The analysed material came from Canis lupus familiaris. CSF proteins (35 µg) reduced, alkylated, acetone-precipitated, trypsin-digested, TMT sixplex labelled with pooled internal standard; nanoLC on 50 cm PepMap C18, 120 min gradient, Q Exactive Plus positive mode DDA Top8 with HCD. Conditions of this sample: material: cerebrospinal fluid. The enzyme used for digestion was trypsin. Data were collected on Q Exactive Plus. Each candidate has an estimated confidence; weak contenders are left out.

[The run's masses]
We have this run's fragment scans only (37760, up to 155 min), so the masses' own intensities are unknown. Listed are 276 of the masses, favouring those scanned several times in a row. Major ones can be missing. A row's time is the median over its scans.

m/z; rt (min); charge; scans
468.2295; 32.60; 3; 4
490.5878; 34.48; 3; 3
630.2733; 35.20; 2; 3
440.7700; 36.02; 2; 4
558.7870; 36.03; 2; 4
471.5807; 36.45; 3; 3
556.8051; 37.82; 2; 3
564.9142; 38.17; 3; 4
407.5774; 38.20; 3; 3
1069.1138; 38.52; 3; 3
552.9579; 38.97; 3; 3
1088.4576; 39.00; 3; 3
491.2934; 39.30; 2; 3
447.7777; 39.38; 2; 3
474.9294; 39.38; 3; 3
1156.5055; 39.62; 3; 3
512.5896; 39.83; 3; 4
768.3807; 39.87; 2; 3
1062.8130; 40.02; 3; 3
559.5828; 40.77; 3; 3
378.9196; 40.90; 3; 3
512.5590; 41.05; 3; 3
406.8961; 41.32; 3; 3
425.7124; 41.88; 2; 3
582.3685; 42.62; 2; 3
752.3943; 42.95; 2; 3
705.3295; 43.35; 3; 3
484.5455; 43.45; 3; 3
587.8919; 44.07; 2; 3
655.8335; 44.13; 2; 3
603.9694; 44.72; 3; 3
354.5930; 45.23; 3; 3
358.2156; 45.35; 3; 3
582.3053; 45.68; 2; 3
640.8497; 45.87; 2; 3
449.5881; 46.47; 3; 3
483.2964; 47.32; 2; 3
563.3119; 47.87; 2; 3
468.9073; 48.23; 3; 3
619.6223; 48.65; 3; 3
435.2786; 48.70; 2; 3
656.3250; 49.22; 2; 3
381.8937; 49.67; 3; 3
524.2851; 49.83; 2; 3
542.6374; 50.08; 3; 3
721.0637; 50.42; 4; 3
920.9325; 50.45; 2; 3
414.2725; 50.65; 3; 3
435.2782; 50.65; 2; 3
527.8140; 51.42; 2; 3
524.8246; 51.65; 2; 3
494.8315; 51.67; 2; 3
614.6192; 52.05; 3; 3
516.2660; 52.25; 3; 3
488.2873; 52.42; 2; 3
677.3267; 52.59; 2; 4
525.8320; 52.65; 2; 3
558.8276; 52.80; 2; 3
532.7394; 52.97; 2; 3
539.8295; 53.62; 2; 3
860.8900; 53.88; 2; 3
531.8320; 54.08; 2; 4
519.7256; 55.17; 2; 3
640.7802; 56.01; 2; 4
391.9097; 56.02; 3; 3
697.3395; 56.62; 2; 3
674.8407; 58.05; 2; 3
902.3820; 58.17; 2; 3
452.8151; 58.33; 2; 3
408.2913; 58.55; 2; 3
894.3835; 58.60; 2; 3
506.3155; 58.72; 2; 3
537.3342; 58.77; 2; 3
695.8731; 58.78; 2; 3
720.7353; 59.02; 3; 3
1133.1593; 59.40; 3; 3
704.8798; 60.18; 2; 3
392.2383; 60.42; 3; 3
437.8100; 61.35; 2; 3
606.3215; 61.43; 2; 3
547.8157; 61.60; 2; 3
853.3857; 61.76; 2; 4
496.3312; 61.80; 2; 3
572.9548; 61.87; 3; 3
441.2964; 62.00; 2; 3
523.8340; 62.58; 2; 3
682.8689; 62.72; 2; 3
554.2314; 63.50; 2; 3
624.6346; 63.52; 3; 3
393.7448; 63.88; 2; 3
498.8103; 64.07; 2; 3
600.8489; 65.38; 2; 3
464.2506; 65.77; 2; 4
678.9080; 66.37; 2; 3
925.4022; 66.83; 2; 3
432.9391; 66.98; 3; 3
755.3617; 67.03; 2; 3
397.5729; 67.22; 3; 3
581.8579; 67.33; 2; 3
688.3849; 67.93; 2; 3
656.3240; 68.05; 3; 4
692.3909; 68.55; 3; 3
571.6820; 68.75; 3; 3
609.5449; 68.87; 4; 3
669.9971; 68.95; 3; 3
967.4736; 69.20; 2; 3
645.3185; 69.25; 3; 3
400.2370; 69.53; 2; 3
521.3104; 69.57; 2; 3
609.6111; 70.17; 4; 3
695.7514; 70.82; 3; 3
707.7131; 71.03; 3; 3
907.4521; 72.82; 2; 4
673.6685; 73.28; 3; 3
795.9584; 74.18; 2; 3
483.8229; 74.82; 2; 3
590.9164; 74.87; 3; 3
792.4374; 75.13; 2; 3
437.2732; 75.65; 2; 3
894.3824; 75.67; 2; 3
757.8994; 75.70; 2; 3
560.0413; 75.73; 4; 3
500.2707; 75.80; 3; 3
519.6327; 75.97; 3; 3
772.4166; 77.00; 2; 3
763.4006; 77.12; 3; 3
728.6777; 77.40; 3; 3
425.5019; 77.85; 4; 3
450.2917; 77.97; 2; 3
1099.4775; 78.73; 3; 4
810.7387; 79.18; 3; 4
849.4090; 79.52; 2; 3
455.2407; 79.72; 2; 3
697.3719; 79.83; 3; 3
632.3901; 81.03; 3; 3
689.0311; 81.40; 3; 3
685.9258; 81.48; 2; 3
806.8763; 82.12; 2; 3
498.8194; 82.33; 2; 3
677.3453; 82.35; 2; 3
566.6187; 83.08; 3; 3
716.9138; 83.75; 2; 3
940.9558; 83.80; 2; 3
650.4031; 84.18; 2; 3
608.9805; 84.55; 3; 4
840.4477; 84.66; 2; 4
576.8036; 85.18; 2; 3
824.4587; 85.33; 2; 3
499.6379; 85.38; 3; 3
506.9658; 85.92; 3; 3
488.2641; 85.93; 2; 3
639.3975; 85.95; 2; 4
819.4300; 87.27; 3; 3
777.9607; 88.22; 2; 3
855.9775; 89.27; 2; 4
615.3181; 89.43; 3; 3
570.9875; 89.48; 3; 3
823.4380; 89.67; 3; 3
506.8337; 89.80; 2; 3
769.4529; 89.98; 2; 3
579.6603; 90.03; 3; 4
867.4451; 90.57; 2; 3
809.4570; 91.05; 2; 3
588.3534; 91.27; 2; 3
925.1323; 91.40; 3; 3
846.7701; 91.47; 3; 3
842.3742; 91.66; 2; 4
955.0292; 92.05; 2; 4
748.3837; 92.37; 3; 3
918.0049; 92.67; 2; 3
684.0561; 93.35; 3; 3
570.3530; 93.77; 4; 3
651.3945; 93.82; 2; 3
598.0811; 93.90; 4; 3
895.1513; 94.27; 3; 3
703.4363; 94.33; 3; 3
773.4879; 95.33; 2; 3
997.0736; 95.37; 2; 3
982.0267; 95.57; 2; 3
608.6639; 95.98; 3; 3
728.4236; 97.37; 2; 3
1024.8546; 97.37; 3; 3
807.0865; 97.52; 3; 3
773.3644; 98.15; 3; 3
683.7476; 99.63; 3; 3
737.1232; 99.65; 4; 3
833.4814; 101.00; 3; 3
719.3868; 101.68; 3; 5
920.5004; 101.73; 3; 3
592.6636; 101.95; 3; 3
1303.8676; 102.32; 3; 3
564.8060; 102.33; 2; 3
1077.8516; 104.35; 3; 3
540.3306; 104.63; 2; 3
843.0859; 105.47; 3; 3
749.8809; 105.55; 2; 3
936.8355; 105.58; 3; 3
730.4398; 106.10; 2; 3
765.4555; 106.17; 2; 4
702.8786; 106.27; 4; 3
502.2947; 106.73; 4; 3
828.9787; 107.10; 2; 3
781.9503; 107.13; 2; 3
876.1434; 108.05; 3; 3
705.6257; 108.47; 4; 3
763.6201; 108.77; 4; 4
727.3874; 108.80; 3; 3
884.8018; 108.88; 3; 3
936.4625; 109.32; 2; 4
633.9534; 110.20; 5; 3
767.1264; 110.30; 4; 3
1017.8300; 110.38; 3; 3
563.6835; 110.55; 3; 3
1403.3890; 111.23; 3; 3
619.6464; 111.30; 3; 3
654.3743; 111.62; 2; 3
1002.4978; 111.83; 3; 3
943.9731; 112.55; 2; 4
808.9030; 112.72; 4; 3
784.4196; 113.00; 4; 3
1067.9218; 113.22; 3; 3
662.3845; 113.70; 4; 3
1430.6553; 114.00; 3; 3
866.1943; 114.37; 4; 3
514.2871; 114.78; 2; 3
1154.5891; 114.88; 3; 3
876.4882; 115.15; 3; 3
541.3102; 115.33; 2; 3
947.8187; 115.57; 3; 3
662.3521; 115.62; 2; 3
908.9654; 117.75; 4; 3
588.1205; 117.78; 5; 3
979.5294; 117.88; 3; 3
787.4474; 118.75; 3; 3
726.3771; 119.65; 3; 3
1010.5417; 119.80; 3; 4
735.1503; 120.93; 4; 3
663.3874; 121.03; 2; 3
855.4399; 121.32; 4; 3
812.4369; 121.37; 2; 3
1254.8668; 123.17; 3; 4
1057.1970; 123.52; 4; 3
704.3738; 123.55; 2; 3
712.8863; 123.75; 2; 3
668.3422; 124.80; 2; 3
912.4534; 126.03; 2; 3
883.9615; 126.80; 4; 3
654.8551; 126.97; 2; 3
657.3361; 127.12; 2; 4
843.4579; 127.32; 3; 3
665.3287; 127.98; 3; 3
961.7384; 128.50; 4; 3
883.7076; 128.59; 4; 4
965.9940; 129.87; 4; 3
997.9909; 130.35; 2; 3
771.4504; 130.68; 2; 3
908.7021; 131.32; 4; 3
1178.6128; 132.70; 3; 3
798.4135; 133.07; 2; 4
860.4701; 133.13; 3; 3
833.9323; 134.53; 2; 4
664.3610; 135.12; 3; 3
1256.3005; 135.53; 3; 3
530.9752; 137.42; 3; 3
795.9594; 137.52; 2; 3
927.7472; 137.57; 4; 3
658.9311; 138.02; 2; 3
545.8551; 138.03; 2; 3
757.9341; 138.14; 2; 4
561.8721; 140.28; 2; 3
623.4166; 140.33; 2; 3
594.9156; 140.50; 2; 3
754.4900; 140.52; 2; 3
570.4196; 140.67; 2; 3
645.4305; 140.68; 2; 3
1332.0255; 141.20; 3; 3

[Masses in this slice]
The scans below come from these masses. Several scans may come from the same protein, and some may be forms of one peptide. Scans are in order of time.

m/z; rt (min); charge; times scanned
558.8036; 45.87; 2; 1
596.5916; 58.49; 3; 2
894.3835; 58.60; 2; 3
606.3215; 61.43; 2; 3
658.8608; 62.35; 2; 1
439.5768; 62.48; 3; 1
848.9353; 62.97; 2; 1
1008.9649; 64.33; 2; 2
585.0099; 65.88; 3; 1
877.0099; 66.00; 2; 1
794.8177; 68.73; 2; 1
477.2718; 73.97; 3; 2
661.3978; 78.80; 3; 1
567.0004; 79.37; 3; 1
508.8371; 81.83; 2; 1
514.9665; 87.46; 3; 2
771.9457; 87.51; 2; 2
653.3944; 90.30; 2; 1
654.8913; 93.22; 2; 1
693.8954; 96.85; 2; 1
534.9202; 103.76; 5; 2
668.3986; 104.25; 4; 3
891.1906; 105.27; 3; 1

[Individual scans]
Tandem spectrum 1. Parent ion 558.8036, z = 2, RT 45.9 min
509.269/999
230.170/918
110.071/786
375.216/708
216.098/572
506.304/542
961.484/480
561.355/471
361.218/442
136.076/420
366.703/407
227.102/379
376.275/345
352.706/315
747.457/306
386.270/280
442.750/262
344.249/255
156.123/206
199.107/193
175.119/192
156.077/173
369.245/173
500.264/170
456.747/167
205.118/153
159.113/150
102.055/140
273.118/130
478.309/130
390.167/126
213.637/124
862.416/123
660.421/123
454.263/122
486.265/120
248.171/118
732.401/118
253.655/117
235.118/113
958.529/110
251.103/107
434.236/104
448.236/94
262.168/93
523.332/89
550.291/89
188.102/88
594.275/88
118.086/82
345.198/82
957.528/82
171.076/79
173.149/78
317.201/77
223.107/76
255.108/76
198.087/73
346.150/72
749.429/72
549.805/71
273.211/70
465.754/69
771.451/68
Peptide: (tmt)-RHPEYSV - 90%
Fragment matches: 118.09 -> y1; 205.12 -> y2; 594.28 -> y5; 386.27 -> b1; 523.33 -> b2; 749.43 -> b4; 375.22 -> b4^2; 456.75 -> b5^2; 500.26 -> b6^2; 506.30 -> b2-17; 732.40 -> b4-17; 366.70 -> b4-17^2; 448.24 -> b5-17^2; 550.29 -> prec-17^2; 390.17 -> int PEY; 102.06 -> imm E; 110.07 -> imm H; 136.08 -> imm Y; 230.17 -> cleaved tag

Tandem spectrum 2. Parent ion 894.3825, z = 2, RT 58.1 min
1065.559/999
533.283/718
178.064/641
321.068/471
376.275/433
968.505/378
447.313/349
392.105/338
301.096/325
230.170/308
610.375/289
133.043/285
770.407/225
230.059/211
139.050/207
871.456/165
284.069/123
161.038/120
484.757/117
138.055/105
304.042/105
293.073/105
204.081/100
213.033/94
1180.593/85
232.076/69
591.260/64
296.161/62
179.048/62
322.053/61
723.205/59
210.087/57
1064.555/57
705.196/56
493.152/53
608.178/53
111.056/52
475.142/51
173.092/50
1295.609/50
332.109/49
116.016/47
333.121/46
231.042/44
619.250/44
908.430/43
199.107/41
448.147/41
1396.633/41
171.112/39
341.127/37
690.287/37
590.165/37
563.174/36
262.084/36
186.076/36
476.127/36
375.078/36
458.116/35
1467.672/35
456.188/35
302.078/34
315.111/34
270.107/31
Peptide: C(cam)C(cam)ATDDPPTC(cam)YAK(tmt) - 99%
Fragment matches: 376.28 -> y1; 447.31 -> y2; 610.38 -> y3; 770.41 -> y4; 871.46 -> y5; 968.51 -> y6; 484.76 -> y6^2; 1065.56 -> y7; 533.28 -> y7^2; 1180.59 -> y8; 1295.61 -> y9; 321.07 -> b2; 392.11 -> b3; 493.15 -> b4; 608.18 -> b5; 723.21 -> b6; 475.14 -> b4-18; 590.17 -> b5-18; 705.20 -> b6-18; 133.04 -> a1; 293.07 -> a2; 171.11 -> int PT-28; 173.09 -> int AT; 199.11 -> int PT; 204.08 -> int C(cam)A-28; 232.08 -> int C(cam)A; 262.08 -> int TC(cam); 296.16 -> int PPT; 315.11 -> int C(cam)AT-18; 332.11 -> int TDD; 333.12 -> int C(cam)AT; 448.15 -> int C(cam)ATD; 456.19 -> int PPTC(cam); 619.25 -> int PPTC(cam)Y; 690.29 -> int PPTC(cam)YA; 230.17 -> cleaved tag

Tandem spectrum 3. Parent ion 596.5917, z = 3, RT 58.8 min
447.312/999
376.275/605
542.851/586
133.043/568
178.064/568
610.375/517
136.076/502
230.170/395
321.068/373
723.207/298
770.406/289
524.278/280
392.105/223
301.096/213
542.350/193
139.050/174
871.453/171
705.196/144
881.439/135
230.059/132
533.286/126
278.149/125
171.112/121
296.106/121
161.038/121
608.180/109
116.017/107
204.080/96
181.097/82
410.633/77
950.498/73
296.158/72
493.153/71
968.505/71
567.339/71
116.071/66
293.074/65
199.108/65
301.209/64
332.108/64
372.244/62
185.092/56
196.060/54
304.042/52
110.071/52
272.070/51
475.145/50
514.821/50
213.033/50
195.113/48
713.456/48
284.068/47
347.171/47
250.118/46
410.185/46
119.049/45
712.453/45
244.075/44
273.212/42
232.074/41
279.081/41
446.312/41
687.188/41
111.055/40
Same neutral mass as scan 2, at another charge. Shared peaks include scan 2's b6, y1, y2, y3, y4, y5, y6 and y7^2.
Peptide: C(cam)C(cam)ATDDPPTC(cam)YAK(tmt) - 99%
Fragment matches: 376.28 -> y1; 447.31 -> y2; 610.38 -> y3; 770.41 -> y4; 871.45 -> y5; 968.51 -> y6; 533.29 -> y7^2; 321.07 -> b2; 392.11 -> b3; 493.15 -> b4; 608.18 -> b5; 723.21 -> b6; 950.50 -> y6-18; 524.28 -> y7-18^2; 475.15 -> b4-18; 705.20 -> b6-18; 133.04 -> a1; 293.07 -> a2; 171.11 -> int PT-28; 181.10 -> int PT-18; 195.11 -> int PP; 199.11 -> int PT; 204.08 -> int C(cam)A-28; 232.07 -> int C(cam)A; 278.15 -> int PPT-18; 296.16 -> int PPT; 332.11 -> int TDD; 136.08 -> imm Y; 230.17 -> cleaved tag

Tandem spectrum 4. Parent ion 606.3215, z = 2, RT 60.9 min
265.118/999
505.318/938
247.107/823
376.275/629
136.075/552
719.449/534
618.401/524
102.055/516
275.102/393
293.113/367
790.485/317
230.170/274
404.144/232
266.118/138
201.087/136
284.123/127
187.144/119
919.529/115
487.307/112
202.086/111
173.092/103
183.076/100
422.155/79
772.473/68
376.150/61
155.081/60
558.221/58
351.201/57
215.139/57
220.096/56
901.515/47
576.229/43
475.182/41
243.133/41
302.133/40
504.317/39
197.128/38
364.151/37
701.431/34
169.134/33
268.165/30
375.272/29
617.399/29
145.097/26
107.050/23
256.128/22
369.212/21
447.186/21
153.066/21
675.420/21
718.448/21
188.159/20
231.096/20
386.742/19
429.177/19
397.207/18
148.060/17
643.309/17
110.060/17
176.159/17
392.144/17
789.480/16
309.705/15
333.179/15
Peptide: EYEATLEK(tmt) - 99%
Fragment matches: 376.28 -> y1; 505.32 -> y2; 618.40 -> y3; 719.45 -> y4; 790.49 -> y5; 919.53 -> y6; 293.11 -> b2; 422.16 -> b3; 487.31 -> y2-18; 772.47 -> y5-18; 386.74 -> y5-18^2; 901.52 -> y6-18; 275.10 -> b2-18; 404.14 -> b3-18; 475.18 -> b4-18; 576.23 -> b5-18; 102.06 -> a1; 265.12 -> a2; 145.10 -> int AT-28; 155.08 -> int AT-18; 173.09 -> int AT; 183.08 -> int EA-18; 187.14 -> int TL-28; 197.13 -> int TL-18; 201.09 -> int EA; 215.14 -> int TL; 243.13 -> int LE; 284.12 -> int EAT-18; 302.13 -> int EAT; 364.15 -> int YEA; 136.08 -> imm Y; 230.17 -> cleaved tag

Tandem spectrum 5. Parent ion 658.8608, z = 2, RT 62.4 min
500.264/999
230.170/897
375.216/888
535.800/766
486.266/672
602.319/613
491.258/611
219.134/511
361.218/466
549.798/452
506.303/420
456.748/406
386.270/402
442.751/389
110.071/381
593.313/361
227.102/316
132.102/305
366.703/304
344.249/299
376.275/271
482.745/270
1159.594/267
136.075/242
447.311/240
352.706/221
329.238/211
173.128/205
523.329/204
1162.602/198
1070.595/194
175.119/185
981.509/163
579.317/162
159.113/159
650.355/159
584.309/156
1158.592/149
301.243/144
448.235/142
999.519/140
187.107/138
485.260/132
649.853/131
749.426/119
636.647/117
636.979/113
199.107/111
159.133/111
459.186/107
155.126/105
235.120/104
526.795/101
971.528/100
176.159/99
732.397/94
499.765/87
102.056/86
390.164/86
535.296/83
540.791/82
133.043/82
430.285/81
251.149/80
Compared with scan 1, this peptide measures about 200.11 Da heavier. Recurring here: that scan's b1, b2, b4, b4^2, b5^2 and b6^2.
Peptide: (tmt)-RHPEYSVSL - 99%
Fragment matches: 132.10 -> y1; 219.13 -> y2; 386.27 -> b1; 523.33 -> b2; 749.43 -> b4; 375.22 -> b4^2; 456.75 -> b5^2; 999.52 -> b6; 500.26 -> b6^2; 549.80 -> b7^2; 593.31 -> b8^2; 506.30 -> b2-17; 732.40 -> b4-17; 366.70 -> b4-17^2; 448.24 -> b5-17^2; 981.51 -> b6-18; 491.26 -> b6-18^2; 540.79 -> b7-18^2; 584.31 -> b8-18^2; 971.53 -> a6; 649.85 -> prec-18^2; 159.11 -> int SV-28; 187.11 -> int SV; 199.11 -> int PE-28; 227.10 -> int PE; 235.12 -> int HP; 390.16 -> int PEY; 102.06 -> imm E; 110.07 -> imm H; 136.08 -> imm Y; 230.17 -> cleaved tag; 650.36 -> prec-18^2 13C

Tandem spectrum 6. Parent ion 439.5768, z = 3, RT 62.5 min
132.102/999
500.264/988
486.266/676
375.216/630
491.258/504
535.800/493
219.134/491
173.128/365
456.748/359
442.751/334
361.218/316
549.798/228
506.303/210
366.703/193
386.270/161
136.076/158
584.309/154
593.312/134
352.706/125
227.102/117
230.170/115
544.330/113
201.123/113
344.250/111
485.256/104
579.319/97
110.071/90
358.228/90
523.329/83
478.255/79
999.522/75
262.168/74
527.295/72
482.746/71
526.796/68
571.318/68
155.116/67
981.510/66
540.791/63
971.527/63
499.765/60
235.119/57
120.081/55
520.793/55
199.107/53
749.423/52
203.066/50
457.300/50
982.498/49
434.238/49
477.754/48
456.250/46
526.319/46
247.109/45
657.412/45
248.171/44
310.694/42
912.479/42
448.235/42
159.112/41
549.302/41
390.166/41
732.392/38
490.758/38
The same neutral mass as scan 5, in a different charge state and at about the same time. Recurring here: scan 5's b4^2, b5^2, b6, b6^2, b7^2, b8^2, y1 and y2.
Peptide: (tmt)-RHPEYSVSL - 99%
Fragment matches: 132.10 -> y1; 219.13 -> y2; 386.27 -> b1; 523.33 -> b2; 262.17 -> b2^2; 310.69 -> b3^2; 749.42 -> b4; 375.22 -> b4^2; 912.48 -> b5; 456.75 -> b5^2; 999.52 -> b6; 500.26 -> b6^2; 549.80 -> b7^2; 593.31 -> b8^2; 201.12 -> y2-18; 506.30 -> b2-17; 732.39 -> b4-17; 366.70 -> b4-17^2; 448.24 -> b5-17^2; 981.51 -> b6-18; 982.50 -> b6-17; 491.26 -> b6-18^2; 540.79 -> b7-18^2; 584.31 -> b8-18^2; 971.53 -> a6; 199.11 -> int PE-28; 227.10 -> int PE; 235.12 -> int HP; 390.17 -> int PEY; 110.07 -> imm H; 136.08 -> imm Y; 230.17 -> cleaved tag

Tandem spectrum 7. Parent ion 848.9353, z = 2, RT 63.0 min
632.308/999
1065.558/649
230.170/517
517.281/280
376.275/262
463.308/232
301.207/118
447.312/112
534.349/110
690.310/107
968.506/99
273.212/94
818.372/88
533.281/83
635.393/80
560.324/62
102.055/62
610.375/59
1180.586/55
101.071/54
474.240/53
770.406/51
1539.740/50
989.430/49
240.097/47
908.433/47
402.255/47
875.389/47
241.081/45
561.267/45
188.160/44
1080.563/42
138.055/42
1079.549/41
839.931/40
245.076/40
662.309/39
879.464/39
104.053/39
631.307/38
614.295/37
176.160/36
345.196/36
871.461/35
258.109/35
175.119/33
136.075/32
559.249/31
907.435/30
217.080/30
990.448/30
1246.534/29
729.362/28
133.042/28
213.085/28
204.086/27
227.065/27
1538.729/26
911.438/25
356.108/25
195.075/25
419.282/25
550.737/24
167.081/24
Against scan 2, this peptide measures about 90.89 Da lighter. Recurring here: scan 2's y2, y3, y4, y5, y6, y7, y7^2 and y8. Shifted by that mass: scan 2's b3 to 301.21 (b1 here), b4 to 402.26 (b2 here), b5 to 517.28 (b3 here), b6 to 632.31 (b4 here).
Peptide: (tmt)-ATDDPPTC(cam)YAK(tmt) - 99%
Fragment matches: 376.28 -> y1; 447.31 -> y2; 610.38 -> y3; 770.41 -> y4; 871.46 -> y5; 968.51 -> y6; 1065.56 -> y7; 533.28 -> y7^2; 1180.59 -> y8; 301.21 -> b1; 402.26 -> b2; 517.28 -> b3; 632.31 -> b4; 729.36 -> b5; 614.30 -> b4-18; 273.21 -> a1; 839.93 -> prec-18^2; 213.09 -> int DP; 217.08 -> int TD; 133.04 -> imm C(cam); 136.08 -> imm Y; 230.17 -> cleaved tag

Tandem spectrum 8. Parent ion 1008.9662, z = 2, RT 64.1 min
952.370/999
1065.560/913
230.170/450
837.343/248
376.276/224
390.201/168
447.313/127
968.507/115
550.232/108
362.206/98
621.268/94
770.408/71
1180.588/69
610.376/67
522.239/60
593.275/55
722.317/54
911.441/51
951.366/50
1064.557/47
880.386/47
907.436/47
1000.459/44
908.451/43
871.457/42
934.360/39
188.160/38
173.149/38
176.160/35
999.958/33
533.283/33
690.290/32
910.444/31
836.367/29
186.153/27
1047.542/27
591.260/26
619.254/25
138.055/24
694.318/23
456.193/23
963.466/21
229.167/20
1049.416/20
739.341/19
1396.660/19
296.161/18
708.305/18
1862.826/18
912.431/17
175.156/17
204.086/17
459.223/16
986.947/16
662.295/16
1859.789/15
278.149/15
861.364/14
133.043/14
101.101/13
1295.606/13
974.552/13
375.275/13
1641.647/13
Relative to scan 3, the neutral mass is about 229.16 Da heavier. The peaks in common include scan 3's y1, y2, y3, y4, y5, y6 and y7^2. Moved by the same mass: that scan's b2 to 550.23, b3 to 621.27, b4 to 722.32, b5 to 837.34, b6 to 952.37.
Peptide: (tmt)-C(cam)C(cam)ATDDPPTC(cam)YAK(tmt) - 99%
Fragment matches: 376.28 -> y1; 447.31 -> y2; 610.38 -> y3; 770.41 -> y4; 871.46 -> y5; 968.51 -> y6; 1065.56 -> y7; 533.28 -> y7^2; 1180.59 -> y8; 1295.61 -> y9; 1396.66 -> y10; 390.20 -> b1; 550.23 -> b2; 621.27 -> b3; 722.32 -> b4; 837.34 -> b5; 952.37 -> b6; 1049.42 -> b7; 1641.65 -> b12; 1047.54 -> y7-18; 934.36 -> b6-18; 362.21 -> a1; 522.24 -> a2; 593.28 -> a3; 694.32 -> a4; 999.96 -> prec-18^2; 1000.46 -> prec-17^2; 278.15 -> int PPT-18; 296.16 -> int PPT; 456.19 -> int PPTC(cam); 619.25 -> int PPTC(cam)Y; 690.29 -> int PPTC(cam)YA; 133.04 -> imm C(cam); 230.17 -> cleaved tag

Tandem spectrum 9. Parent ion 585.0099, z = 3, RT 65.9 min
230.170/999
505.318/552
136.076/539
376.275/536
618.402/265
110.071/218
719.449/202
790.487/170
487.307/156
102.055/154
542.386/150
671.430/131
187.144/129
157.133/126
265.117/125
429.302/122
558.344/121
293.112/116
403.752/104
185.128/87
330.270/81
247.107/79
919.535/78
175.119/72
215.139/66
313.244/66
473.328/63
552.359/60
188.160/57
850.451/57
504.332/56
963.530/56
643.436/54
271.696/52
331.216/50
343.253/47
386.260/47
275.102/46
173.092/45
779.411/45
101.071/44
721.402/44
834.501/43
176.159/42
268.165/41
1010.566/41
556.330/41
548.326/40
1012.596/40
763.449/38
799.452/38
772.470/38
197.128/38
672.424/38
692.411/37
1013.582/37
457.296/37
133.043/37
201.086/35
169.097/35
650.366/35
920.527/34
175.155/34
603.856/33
Compared with scan 4, the neutral mass is about 541.38 Da heavier. The peaks in common include that scan's y1, y2, y3, y4, y5 and y6. Moved by the same mass: that scan's b3 to 963.53 (b6 here).
Peptide: LAK(tmt)EYEATLEK(tmt) - 99%
Fragment matches: 376.28 -> y1; 505.32 -> y2; 618.40 -> y3; 719.45 -> y4; 790.49 -> y5; 919.54 -> y6; 185.13 -> b2; 542.39 -> b3; 271.70 -> b3^2; 671.43 -> b4; 963.53 -> b6; 487.31 -> y2-18; 772.47 -> y5-18; 157.13 -> a2; 643.44 -> a4; 173.09 -> int AT; 187.14 -> int TL-28; 197.13 -> int TL-18; 201.09 -> int EA; 215.14 -> int TL; 265.12 -> int EY-28; 275.10 -> int EY-18; 293.11 -> int EY; 429.30 -> int AK(tmt); 558.34 -> int AK(tmt)E; 650.37 -> int K(tmt)EY; 779.41 -> int K(tmt)EYE; 102.06 -> imm E; 136.08 -> imm Y; 230.17 -> cleaved tag

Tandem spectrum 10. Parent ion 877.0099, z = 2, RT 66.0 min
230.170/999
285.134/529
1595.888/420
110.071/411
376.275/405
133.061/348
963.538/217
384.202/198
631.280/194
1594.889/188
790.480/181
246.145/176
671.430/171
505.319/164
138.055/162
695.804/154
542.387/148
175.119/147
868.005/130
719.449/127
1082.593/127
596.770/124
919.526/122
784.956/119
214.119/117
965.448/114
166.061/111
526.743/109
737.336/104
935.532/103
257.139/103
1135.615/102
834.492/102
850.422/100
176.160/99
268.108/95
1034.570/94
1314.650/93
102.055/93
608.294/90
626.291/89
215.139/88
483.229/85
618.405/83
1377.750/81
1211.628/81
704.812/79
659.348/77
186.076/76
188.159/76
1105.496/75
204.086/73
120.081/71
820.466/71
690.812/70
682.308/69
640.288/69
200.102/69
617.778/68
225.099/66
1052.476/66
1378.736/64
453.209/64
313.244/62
The same neutral mass as scan 9, at another charge and at about the same time. The peaks in common include that scan's b4, b6, y1, y2, y3, y4, y5 and y6.
Peptide: LAK(tmt)EYEATLEK(tmt) - 99%
Fragment matches: 376.28 -> y1; 505.32 -> y2; 618.41 -> y3; 719.45 -> y4; 790.48 -> y5; 919.53 -> y6; 1082.59 -> y7; 1211.63 -> y8; 784.96 -> y9^2; 820.47 -> y10^2; 542.39 -> b3; 671.43 -> b4; 834.49 -> b5; 963.54 -> b6; 1034.57 -> b7; 1135.62 -> b8; 1377.75 -> b10; 868.01 -> prec-18^2; 102.06 -> imm E; 230.17 -> cleaved tag

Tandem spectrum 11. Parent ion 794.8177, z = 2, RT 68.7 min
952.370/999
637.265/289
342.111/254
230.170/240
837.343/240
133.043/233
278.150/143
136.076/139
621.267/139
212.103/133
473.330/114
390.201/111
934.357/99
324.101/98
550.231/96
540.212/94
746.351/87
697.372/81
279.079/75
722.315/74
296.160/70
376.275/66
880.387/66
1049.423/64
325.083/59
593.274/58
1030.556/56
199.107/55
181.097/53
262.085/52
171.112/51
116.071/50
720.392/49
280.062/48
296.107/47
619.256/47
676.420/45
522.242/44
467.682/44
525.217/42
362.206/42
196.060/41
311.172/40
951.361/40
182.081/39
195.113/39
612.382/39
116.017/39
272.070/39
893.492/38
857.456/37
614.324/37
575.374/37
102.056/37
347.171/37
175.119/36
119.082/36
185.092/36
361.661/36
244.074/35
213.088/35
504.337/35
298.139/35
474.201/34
Compared with scan 8, the neutral mass is about 428.30 Da lighter. Shared peaks include scan 8's b1, b2, b3, b4, b5, b6 and b7. Moved by the same mass: that scan's y3 to 182.08 (y1 here), y4 to 342.11 (y2 here), y6 to 540.21 (y4 here), y7 to 637.27 (y5 here).
Peptide: (tmt)-C(cam)C(cam)ATDDPPTC(cam)Y - 99%
Fragment matches: 182.08 -> y1; 342.11 -> y2; 540.21 -> y4; 637.27 -> y5; 390.20 -> b1; 550.23 -> b2; 621.27 -> b3; 722.32 -> b4; 837.34 -> b5; 952.37 -> b6; 1049.42 -> b7; 324.10 -> y2-18; 619.26 -> y5-18; 934.36 -> b6-18; 362.21 -> a1; 522.24 -> a2; 593.27 -> a3; 171.11 -> int PT-28; 181.10 -> int PT-18; 185.09 -> int DP-28; 195.11 -> int PP; 199.11 -> int PT; 213.09 -> int DP; 244.07 -> int TC(cam)-18; 262.09 -> int TC(cam); 278.15 -> int PPT-18; 296.16 -> int PPT; 133.04 -> imm C(cam); 136.08 -> imm Y; 230.17 -> cleaved tag

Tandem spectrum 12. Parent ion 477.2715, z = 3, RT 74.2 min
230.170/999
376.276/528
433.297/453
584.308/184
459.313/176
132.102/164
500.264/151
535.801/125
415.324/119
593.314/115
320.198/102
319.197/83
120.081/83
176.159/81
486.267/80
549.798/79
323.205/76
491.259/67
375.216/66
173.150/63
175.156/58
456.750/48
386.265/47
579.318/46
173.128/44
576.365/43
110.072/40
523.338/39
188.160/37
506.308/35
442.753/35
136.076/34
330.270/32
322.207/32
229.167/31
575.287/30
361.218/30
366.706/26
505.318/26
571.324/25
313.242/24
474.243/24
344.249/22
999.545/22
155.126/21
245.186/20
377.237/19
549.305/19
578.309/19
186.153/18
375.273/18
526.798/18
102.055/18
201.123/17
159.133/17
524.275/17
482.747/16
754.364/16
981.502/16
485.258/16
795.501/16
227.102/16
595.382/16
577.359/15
Relative to scan 6, this peptide measures about 113.08 Da heavier. Shared peaks include that scan's b4^2, b5^2, b6^2, b7^2, b8^2 and y1.
Peptide: (tmt)-RHPEYSVSLL - 99%
Fragment matches: 132.10 -> y1; 245.19 -> y2; 375.22 -> b4^2; 456.75 -> b5^2; 500.26 -> b6^2; 549.80 -> b7^2; 593.31 -> b8^2; 505.32 -> b2-18; 506.31 -> b2-17; 366.71 -> b4-17^2; 981.50 -> b6-18; 491.26 -> b6-18^2; 584.31 -> b8-18^2; 102.06 -> imm E; 110.07 -> imm H; 136.08 -> imm Y; 230.17 -> cleaved tag

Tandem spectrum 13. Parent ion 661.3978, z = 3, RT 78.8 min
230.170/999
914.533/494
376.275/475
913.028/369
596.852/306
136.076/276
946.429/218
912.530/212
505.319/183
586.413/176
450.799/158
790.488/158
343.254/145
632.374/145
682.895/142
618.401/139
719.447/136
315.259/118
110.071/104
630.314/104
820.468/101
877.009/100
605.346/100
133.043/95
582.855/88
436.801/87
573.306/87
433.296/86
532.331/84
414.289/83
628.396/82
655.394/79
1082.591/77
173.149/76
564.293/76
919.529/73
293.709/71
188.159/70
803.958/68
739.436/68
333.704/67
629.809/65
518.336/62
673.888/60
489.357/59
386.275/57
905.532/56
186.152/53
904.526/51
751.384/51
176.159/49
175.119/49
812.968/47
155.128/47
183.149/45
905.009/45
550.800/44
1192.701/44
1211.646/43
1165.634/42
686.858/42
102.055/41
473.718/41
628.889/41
Relative to scan 9, the neutral mass is about 229.16 Da heavier. Shared peaks include that scan's y1, y2, y3, y4, y5 and y6. Moved by the same mass, divided by the ion's charge: that scan's b2 to 414.29, b3^2 to 386.28, b6 to 1192.70.
Peptide: (tmt)-LAK(tmt)EYEATLEK(tmt) - 99%
Fragment matches: 376.28 -> y1; 505.32 -> y2; 618.40 -> y3; 719.45 -> y4; 790.49 -> y5; 919.53 -> y6; 1082.59 -> y7; 1211.65 -> y8; 820.47 -> y10^2; 343.25 -> b1; 414.29 -> b2; 386.28 -> b3^2; 450.80 -> b4^2; 532.33 -> b5^2; 1192.70 -> b6; 596.85 -> b6^2; 632.37 -> b7^2; 682.90 -> b8^2; 739.44 -> b9^2; 803.96 -> b10^2; 673.89 -> b8-18^2; 315.26 -> a1; 655.39 -> prec-18^3; 102.06 -> imm E; 136.08 -> imm Y; 230.17 -> cleaved tag

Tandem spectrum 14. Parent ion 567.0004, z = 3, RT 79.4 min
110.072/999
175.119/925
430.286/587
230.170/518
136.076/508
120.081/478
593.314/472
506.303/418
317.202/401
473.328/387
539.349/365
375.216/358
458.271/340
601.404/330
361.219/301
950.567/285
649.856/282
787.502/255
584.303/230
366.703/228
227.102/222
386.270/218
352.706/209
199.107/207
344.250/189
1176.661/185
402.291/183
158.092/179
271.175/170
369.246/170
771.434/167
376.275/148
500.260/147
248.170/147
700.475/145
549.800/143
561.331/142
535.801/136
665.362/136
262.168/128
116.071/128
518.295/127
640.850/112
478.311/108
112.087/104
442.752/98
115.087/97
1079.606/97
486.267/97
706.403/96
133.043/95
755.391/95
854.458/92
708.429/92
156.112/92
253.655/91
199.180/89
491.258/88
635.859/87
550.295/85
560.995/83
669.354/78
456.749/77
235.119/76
Against scan 12, the neutral mass is about 269.19 Da heavier. Shared peaks include that scan's b4^2, b5^2, b6^2, b7^2 and b8^2.
Peptide: (tmt)-RHPEYSVSLLLR - 99%
Fragment matches: 175.12 -> y1; 601.40 -> y5; 700.48 -> y6; 787.50 -> y7; 950.57 -> y8; 1079.61 -> y9; 1176.66 -> y10; 386.27 -> b1; 262.17 -> b2^2; 375.22 -> b4^2; 456.75 -> b5^2; 500.26 -> b6^2; 549.80 -> b7^2; 593.31 -> b8^2; 649.86 -> b9^2; 706.40 -> b10^2; 158.09 -> y1-17; 271.18 -> y2-17; 506.30 -> b2-17; 253.66 -> b2-17^2; 366.70 -> b4-17^2; 491.26 -> b6-18^2; 584.30 -> b8-18^2; 640.85 -> b9-18^2; 561.00 -> prec-18^3; 561.33 -> prec-17^3; 199.11 -> int PE-28; 227.10 -> int PE; 235.12 -> int HP; 110.07 -> imm H; 112.09 -> imm R-17; 136.08 -> imm Y; 230.17 -> cleaved tag

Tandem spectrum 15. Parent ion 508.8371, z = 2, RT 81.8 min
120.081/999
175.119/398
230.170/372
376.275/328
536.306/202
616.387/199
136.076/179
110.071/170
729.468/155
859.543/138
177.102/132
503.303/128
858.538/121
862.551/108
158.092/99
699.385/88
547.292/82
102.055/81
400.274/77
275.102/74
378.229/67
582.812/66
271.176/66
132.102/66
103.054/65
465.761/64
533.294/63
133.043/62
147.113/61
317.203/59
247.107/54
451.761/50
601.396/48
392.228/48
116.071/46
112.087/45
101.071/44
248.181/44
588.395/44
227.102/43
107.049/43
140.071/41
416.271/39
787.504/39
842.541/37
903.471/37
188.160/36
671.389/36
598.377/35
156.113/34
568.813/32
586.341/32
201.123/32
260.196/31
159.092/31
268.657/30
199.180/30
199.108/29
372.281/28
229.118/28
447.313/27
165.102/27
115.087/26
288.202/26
Peptide: (tmt)-SVSLLLR - 98%
Fragment matches: 175.12 -> y1; 288.20 -> y2; 601.40 -> y5; 317.20 -> b1; 416.27 -> b2; 503.30 -> b3; 616.39 -> b4; 729.47 -> b5; 842.54 -> b6; 158.09 -> y1-17; 271.18 -> y2-17; 598.38 -> b4-18; 588.40 -> a4; 112.09 -> imm R-17; 230.17 -> cleaved tag

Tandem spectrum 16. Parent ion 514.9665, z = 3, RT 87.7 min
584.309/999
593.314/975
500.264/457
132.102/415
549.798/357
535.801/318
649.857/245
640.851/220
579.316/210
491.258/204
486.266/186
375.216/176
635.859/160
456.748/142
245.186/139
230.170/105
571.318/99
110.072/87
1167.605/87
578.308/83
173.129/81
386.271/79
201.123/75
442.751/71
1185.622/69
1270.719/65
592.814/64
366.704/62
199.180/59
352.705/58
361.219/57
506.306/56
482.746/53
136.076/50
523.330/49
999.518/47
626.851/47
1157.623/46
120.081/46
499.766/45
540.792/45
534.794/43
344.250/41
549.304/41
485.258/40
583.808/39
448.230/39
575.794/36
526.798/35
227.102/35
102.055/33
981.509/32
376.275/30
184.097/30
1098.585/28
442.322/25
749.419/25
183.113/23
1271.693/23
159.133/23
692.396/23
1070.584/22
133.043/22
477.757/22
Relative to scan 12, this peptide measures about 113.08 Da heavier. The peaks in common include scan 12's b4^2, b5^2, b6^2, b7^2, b8^2, y1 and y2.
Peptide: (tmt)-RHPEYSVSLLL - 99%
Fragment matches: 132.10 -> y1; 245.19 -> y2; 1157.62 -> y10; 579.32 -> y10^2; 386.27 -> b1; 523.33 -> b2; 749.42 -> b4; 375.22 -> b4^2; 456.75 -> b5^2; 999.52 -> b6; 500.26 -> b6^2; 1098.59 -> b7; 549.80 -> b7^2; 1185.62 -> b8; 593.31 -> b8^2; 649.86 -> b9^2; 506.31 -> b2-17; 366.70 -> b4-17^2; 448.23 -> b5-17^2; 981.51 -> b6-18; 491.26 -> b6-18^2; 540.79 -> b7-18^2; 1167.61 -> b8-18; 584.31 -> b8-18^2; 640.85 -> b9-18^2; 173.13 -> int SL-28; 183.11 -> int SL-18; 201.12 -> int SL; 227.10 -> int PE; 102.06 -> imm E; 110.07 -> imm H; 136.08 -> imm Y; 230.17 -> cleaved tag

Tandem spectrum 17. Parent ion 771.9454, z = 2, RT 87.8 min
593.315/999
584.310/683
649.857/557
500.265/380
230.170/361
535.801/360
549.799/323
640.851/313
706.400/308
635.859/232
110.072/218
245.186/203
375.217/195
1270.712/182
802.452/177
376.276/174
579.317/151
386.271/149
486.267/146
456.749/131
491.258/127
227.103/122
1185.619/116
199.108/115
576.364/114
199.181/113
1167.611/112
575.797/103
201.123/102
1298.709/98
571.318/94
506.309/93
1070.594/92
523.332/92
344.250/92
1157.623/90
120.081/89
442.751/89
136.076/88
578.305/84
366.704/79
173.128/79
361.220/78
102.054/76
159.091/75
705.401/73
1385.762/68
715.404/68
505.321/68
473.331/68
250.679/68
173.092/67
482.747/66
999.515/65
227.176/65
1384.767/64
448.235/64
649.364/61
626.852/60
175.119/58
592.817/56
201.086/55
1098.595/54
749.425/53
The same neutral mass as scan 16, in a different charge state and at about the same time. The peaks in common include scan 16's b7, b7^2, b8, b8^2, b9^2, y2, y10 and y10^2.
Peptide: (tmt)-RHPEYSVSLLL - 99%
Fragment matches: 245.19 -> y2; 1157.62 -> y10; 579.32 -> y10^2; 386.27 -> b1; 523.33 -> b2; 749.43 -> b4; 456.75 -> b5^2; 999.52 -> b6; 500.27 -> b6^2; 1098.60 -> b7; 549.80 -> b7^2; 1185.62 -> b8; 593.32 -> b8^2; 1298.71 -> b9; 649.86 -> b9^2; 706.40 -> b10^2; 227.18 -> y2-18; 505.32 -> b2-18; 506.31 -> b2-17; 448.24 -> b5-17^2; 491.26 -> b6-18^2; 1167.61 -> b8-18; 584.31 -> b8-18^2; 640.85 -> b9-18^2; 1070.59 -> a7; 1270.71 -> a9; 173.13 -> int SL-28; 199.11 -> int PE-28; 201.12 -> int SL; 227.10 -> int PE; 102.05 -> imm E; 110.07 -> imm H; 136.08 -> imm Y; 230.17 -> cleaved tag

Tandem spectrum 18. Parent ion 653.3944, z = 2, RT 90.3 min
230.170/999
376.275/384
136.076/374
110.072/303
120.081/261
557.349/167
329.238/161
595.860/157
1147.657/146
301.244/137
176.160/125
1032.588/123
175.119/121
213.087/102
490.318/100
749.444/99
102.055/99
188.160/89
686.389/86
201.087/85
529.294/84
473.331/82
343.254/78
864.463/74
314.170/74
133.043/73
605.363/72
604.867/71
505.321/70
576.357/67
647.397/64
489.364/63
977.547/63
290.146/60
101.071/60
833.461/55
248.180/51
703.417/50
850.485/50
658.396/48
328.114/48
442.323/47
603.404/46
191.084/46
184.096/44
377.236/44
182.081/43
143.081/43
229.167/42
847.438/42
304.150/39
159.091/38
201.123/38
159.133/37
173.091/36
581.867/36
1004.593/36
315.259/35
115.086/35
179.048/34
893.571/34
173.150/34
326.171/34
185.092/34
Peptide: (tmt)-VLDEFK(tmt)P - 99%
Fragment matches: 473.33 -> y2; 749.44 -> y4; 864.46 -> y5; 977.55 -> y6; 329.24 -> b1; 442.32 -> b2; 557.35 -> b3; 686.39 -> b4; 833.46 -> b5; 595.86 -> b6^2; 847.44 -> y5-17; 301.24 -> a1; 658.40 -> a4; 102.06 -> imm E; 120.08 -> imm F; 230.17 -> cleaved tag

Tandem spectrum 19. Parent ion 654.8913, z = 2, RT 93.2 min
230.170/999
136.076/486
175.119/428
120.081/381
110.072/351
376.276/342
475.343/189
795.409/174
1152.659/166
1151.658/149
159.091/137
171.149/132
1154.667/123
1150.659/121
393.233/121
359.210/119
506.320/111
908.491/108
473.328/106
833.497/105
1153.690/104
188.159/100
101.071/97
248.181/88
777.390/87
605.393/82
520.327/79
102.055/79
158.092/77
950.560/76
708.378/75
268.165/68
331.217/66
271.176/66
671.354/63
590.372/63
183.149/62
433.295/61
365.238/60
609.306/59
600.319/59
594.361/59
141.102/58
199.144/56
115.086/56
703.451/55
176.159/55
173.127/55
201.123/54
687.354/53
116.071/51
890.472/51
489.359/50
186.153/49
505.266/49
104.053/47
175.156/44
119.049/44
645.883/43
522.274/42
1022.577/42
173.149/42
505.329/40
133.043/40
Against scan 15, the neutral mass is about 292.11 Da heavier. Recurring here: that scan's y1. Shifted by that mass: that scan's b1 to 609.31 (b3 here), b2 to 708.38 (b4 here), b3 to 795.41 (b5 here), b4 to 908.49 (b6 here).
Peptide: (tmt)-EYSVSLLLR - 99%
Fragment matches: 175.12 -> y1; 950.56 -> y8; 359.21 -> b1; 522.27 -> b2; 609.31 -> b3; 708.38 -> b4; 795.41 -> b5; 908.49 -> b6; 158.09 -> y1-17; 271.18 -> y2-17; 777.39 -> b5-18; 890.47 -> b6-18; 331.22 -> a1; 645.88 -> prec-18^2; 102.06 -> imm E; 136.08 -> imm Y; 230.17 -> cleaved tag

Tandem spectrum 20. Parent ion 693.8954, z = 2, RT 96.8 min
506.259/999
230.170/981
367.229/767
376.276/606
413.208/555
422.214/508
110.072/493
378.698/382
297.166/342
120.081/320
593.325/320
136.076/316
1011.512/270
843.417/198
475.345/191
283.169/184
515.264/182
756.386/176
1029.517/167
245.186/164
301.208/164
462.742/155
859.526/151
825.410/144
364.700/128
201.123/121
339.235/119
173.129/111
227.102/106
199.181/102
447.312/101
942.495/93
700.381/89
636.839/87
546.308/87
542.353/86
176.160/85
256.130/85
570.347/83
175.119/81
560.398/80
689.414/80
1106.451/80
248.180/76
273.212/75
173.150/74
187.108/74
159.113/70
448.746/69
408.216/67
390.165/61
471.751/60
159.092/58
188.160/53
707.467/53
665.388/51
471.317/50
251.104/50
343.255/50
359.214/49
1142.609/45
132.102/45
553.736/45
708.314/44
Relative to scan 17, this peptide measures about 156.10 Da lighter. Recurring here: that scan's y2. Moved by the same mass, divided by the ion's charge: that scan's b2 to 367.23 (b1 here), b4 to 593.33 (b3 here), b6 to 843.42 (b5 here), b6^2 to 422.21 (b5^2 here), b7 to 942.50 (b6 here).
Peptide: (tmt)-HPEYSVSLLL - 99%
Fragment matches: 132.10 -> y1; 245.19 -> y2; 367.23 -> b1; 593.33 -> b3; 756.39 -> b4; 843.42 -> b5; 422.21 -> b5^2; 942.50 -> b6; 471.75 -> b6^2; 1029.52 -> b7; 515.26 -> b7^2; 1142.61 -> b8; 825.41 -> b5-18; 413.21 -> b5-18^2; 462.74 -> b6-18^2; 1011.51 -> b7-18; 506.26 -> b7-18^2; 339.24 -> a1; 159.11 -> int SV-28; 173.13 -> int SL-28; 187.11 -> int SV; 201.12 -> int SL; 227.10 -> int PE; 251.10 -> int YS; 390.17 -> int PEY; 110.07 -> imm H; 136.08 -> imm Y; 230.17 -> cleaved tag

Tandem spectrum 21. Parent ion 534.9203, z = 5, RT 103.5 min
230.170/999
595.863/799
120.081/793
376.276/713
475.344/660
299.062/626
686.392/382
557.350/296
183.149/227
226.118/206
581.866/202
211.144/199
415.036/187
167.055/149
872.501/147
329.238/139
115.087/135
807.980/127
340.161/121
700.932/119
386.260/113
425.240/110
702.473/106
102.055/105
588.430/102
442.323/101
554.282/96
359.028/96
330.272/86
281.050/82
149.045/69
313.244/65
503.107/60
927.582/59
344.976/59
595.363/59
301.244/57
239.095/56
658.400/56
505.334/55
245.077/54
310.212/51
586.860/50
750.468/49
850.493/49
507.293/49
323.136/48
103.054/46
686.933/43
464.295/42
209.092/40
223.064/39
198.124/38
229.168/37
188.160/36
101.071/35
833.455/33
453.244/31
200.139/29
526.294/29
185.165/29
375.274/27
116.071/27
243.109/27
Against scan 18, this peptide measures about 1364.79 Da heavier. The peaks in common include scan 18's b1, b2, b3, b4, b5 and b6^2.
Peptide: (tmt)-VLDEFK(tmt)PLVDEPQNLVK(tmt) - 99%
Fragment matches: 376.28 -> y1; 475.34 -> y2; 588.43 -> y3; 702.47 -> y4; 927.58 -> y6; 464.30 -> y6^2; 329.24 -> b1; 442.32 -> b2; 557.35 -> b3; 686.39 -> b4; 833.46 -> b5; 595.86 -> b6^2; 700.93 -> b8^2; 750.47 -> b9^2; 807.98 -> b10^2; 872.50 -> b11^2; 586.86 -> b6-18^2; 301.24 -> a1; 658.40 -> a4; 183.15 -> int PL-28; 198.12 -> int PQ-28; 211.14 -> int PL; 226.12 -> int PQ; 243.11 -> int QN; 245.08 -> int DE; 310.21 -> int PLV; 340.16 -> int PQN; 425.24 -> int PLVD; 453.24 -> int PQNL; 505.33 -> int FK(tmt); 554.28 -> int PLVDE; 101.07 -> imm Q; 102.06 -> imm E; 120.08 -> imm F; 230.17 -> cleaved tag

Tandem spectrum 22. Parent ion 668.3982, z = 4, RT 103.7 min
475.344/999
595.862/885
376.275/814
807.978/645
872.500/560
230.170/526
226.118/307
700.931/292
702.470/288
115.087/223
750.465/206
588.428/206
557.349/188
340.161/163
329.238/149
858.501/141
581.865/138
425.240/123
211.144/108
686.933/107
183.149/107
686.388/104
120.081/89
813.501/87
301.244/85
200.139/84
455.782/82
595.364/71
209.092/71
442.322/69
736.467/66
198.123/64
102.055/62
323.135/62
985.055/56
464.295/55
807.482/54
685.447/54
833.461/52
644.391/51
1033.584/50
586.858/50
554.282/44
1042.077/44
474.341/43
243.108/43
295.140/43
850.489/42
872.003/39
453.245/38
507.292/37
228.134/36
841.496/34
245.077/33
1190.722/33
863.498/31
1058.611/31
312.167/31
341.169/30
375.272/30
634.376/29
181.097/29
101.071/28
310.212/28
The same neutral mass as scan 21, at another charge and at about the same time. Shared peaks include scan 21's b9^2, b10^2, b11^2, y1, y2, y3, y4 and y6^2.
Peptide: (tmt)-VLDEFK(tmt)PLVDEPQNLVK(tmt) - 99%
Fragment matches: 376.28 -> y1; 475.34 -> y2; 588.43 -> y3; 702.47 -> y4; 464.30 -> y6^2; 329.24 -> b1; 442.32 -> b2; 557.35 -> b3; 686.39 -> b4; 833.46 -> b5; 1190.72 -> b6; 595.86 -> b6^2; 644.39 -> b7^2; 700.93 -> b8^2; 750.47 -> b9^2; 807.98 -> b10^2; 872.50 -> b11^2; 985.06 -> b13^2; 1042.08 -> b14^2; 685.45 -> y4-17; 813.50 -> y5-17; 455.78 -> y6-17^2; 586.86 -> b6-18^2; 863.50 -> b11-18^2; 301.24 -> a1; 183.15 -> int PL-28; 198.12 -> int PQ-28; 200.14 -> int NL-28; 211.14 -> int PL; 226.12 -> int PQ; 228.13 -> int NL; 243.11 -> int QN; 245.08 -> int DE; 310.21 -> int PLV; 340.16 -> int PQN; 425.24 -> int PLVD; 453.25 -> int PQNL; 554.28 -> int PLVDE; 634.38 -> int EFK(tmt); 101.07 -> imm Q; 102.06 -> imm E; 120.08 -> imm F; 230.17 -> cleaved tag

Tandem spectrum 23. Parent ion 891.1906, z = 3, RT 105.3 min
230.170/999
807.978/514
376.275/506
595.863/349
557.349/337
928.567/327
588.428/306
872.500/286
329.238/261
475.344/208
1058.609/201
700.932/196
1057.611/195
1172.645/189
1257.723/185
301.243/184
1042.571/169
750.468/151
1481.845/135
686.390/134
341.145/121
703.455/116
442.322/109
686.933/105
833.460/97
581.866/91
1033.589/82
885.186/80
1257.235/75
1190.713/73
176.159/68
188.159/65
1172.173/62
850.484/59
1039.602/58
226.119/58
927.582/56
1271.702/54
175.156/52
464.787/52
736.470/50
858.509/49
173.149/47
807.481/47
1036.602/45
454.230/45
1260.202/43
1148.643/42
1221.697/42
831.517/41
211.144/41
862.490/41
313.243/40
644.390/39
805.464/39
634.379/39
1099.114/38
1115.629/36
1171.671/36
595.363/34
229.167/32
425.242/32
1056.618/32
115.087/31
Compared with scan 21, the neutral mass is about 0.98 Da heavier. Recurring here: that scan's b6^2, b8^2, b9^2, b10^2, b11^2, y1, y2 and y3. Moved by the same mass, divided by the ion's charge: that scan's y4 to 703.46, y6 to 928.57, y6^2 to 464.79.
Peptide: (tmt)-VLDEFK(tmt)PLVDEPQN(deam)LVK(tmt) - 99%
Fragment matches: 376.28 -> y1; 475.34 -> y2; 588.43 -> y3; 703.46 -> y4; 831.52 -> y5; 928.57 -> y6; 464.79 -> y6^2; 1057.61 -> y7; 1172.65 -> y8; 1271.70 -> y9; 1481.85 -> y11; 1115.63 -> y15^2; 1172.17 -> y16^2; 329.24 -> b1; 442.32 -> b2; 557.35 -> b3; 686.39 -> b4; 833.46 -> b5; 1190.71 -> b6; 595.86 -> b6^2; 644.39 -> b7^2; 700.93 -> b8^2; 750.47 -> b9^2; 807.98 -> b10^2; 872.50 -> b11^2; 1042.57 -> b14^2; 1099.11 -> b15^2; 1148.64 -> b16^2; 1039.60 -> y7-18; 301.24 -> a1; 805.46 -> a5; 885.19 -> prec-18^3; 211.14 -> int PL; 226.12 -> int PQ; 341.15 -> int PQN(deam); 425.24 -> int PLVD; 454.23 -> int PQN(deam)L; 634.38 -> int EFK(tmt); 230.17 -> cleaved tag; 1058.61 -> y7 13C

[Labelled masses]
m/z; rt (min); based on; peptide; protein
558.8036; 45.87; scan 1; (tmt)-RHPEYSV; ALB
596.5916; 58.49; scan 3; C(cam)C(cam)ATDDPPTC(cam)YAK(tmt); ALB
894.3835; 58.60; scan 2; C(cam)C(cam)ATDDPPTC(cam)YAK(tmt); ALB
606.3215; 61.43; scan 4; EYEATLEK(tmt); ALB
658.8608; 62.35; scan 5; (tmt)-RHPEYSVSL; ALB
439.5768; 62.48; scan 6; (tmt)-RHPEYSVSL; ALB
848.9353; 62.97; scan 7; (tmt)-ATDDPPTC(cam)YAK(tmt); ALB
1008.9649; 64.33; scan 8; (tmt)-C(cam)C(cam)ATDDPPTC(cam)YAK(tmt); ALB
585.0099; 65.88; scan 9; LAK(tmt)EYEATLEK(tmt); ALB
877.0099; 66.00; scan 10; LAK(tmt)EYEATLEK(tmt); ALB
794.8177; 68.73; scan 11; (tmt)-C(cam)C(cam)ATDDPPTC(cam)Y; ALB
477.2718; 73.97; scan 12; (tmt)-RHPEYSVSLL; ALB
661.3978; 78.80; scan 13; (tmt)-LAK(tmt)EYEATLEK(tmt); ALB
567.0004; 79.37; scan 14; (tmt)-RHPEYSVSLLLR; ALB
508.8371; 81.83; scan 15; (tmt)-SVSLLLR; ALB
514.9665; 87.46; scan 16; (tmt)-RHPEYSVSLLL; ALB
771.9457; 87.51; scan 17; (tmt)-RHPEYSVSLLL; ALB
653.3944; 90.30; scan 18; (tmt)-VLDEFK(tmt)P; ALB
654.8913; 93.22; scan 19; (tmt)-EYSVSLLLR; ALB
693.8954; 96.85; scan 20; (tmt)-HPEYSVSLLL; ALB
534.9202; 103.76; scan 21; (tmt)-VLDEFK(tmt)PLVDEPQNLVK(tmt); ALB
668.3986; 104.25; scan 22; (tmt)-VLDEFK(tmt)PLVDEPQNLVK(tmt); ALB
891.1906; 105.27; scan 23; (tmt)-VLDEFK(tmt)PLVDEPQN(deam)LVK(tmt); ALB

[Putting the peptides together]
- Scans 1, 2, 3, 4, 5, 6, 7, 8, 9, 10, 11, 12, 13, 14, 15, 16, 17, 18, 19, 20, 21, 22 and 23: 15 peptides of Albumin (ALB, P49822). These scans cover residues 361-413 of its 608 residues.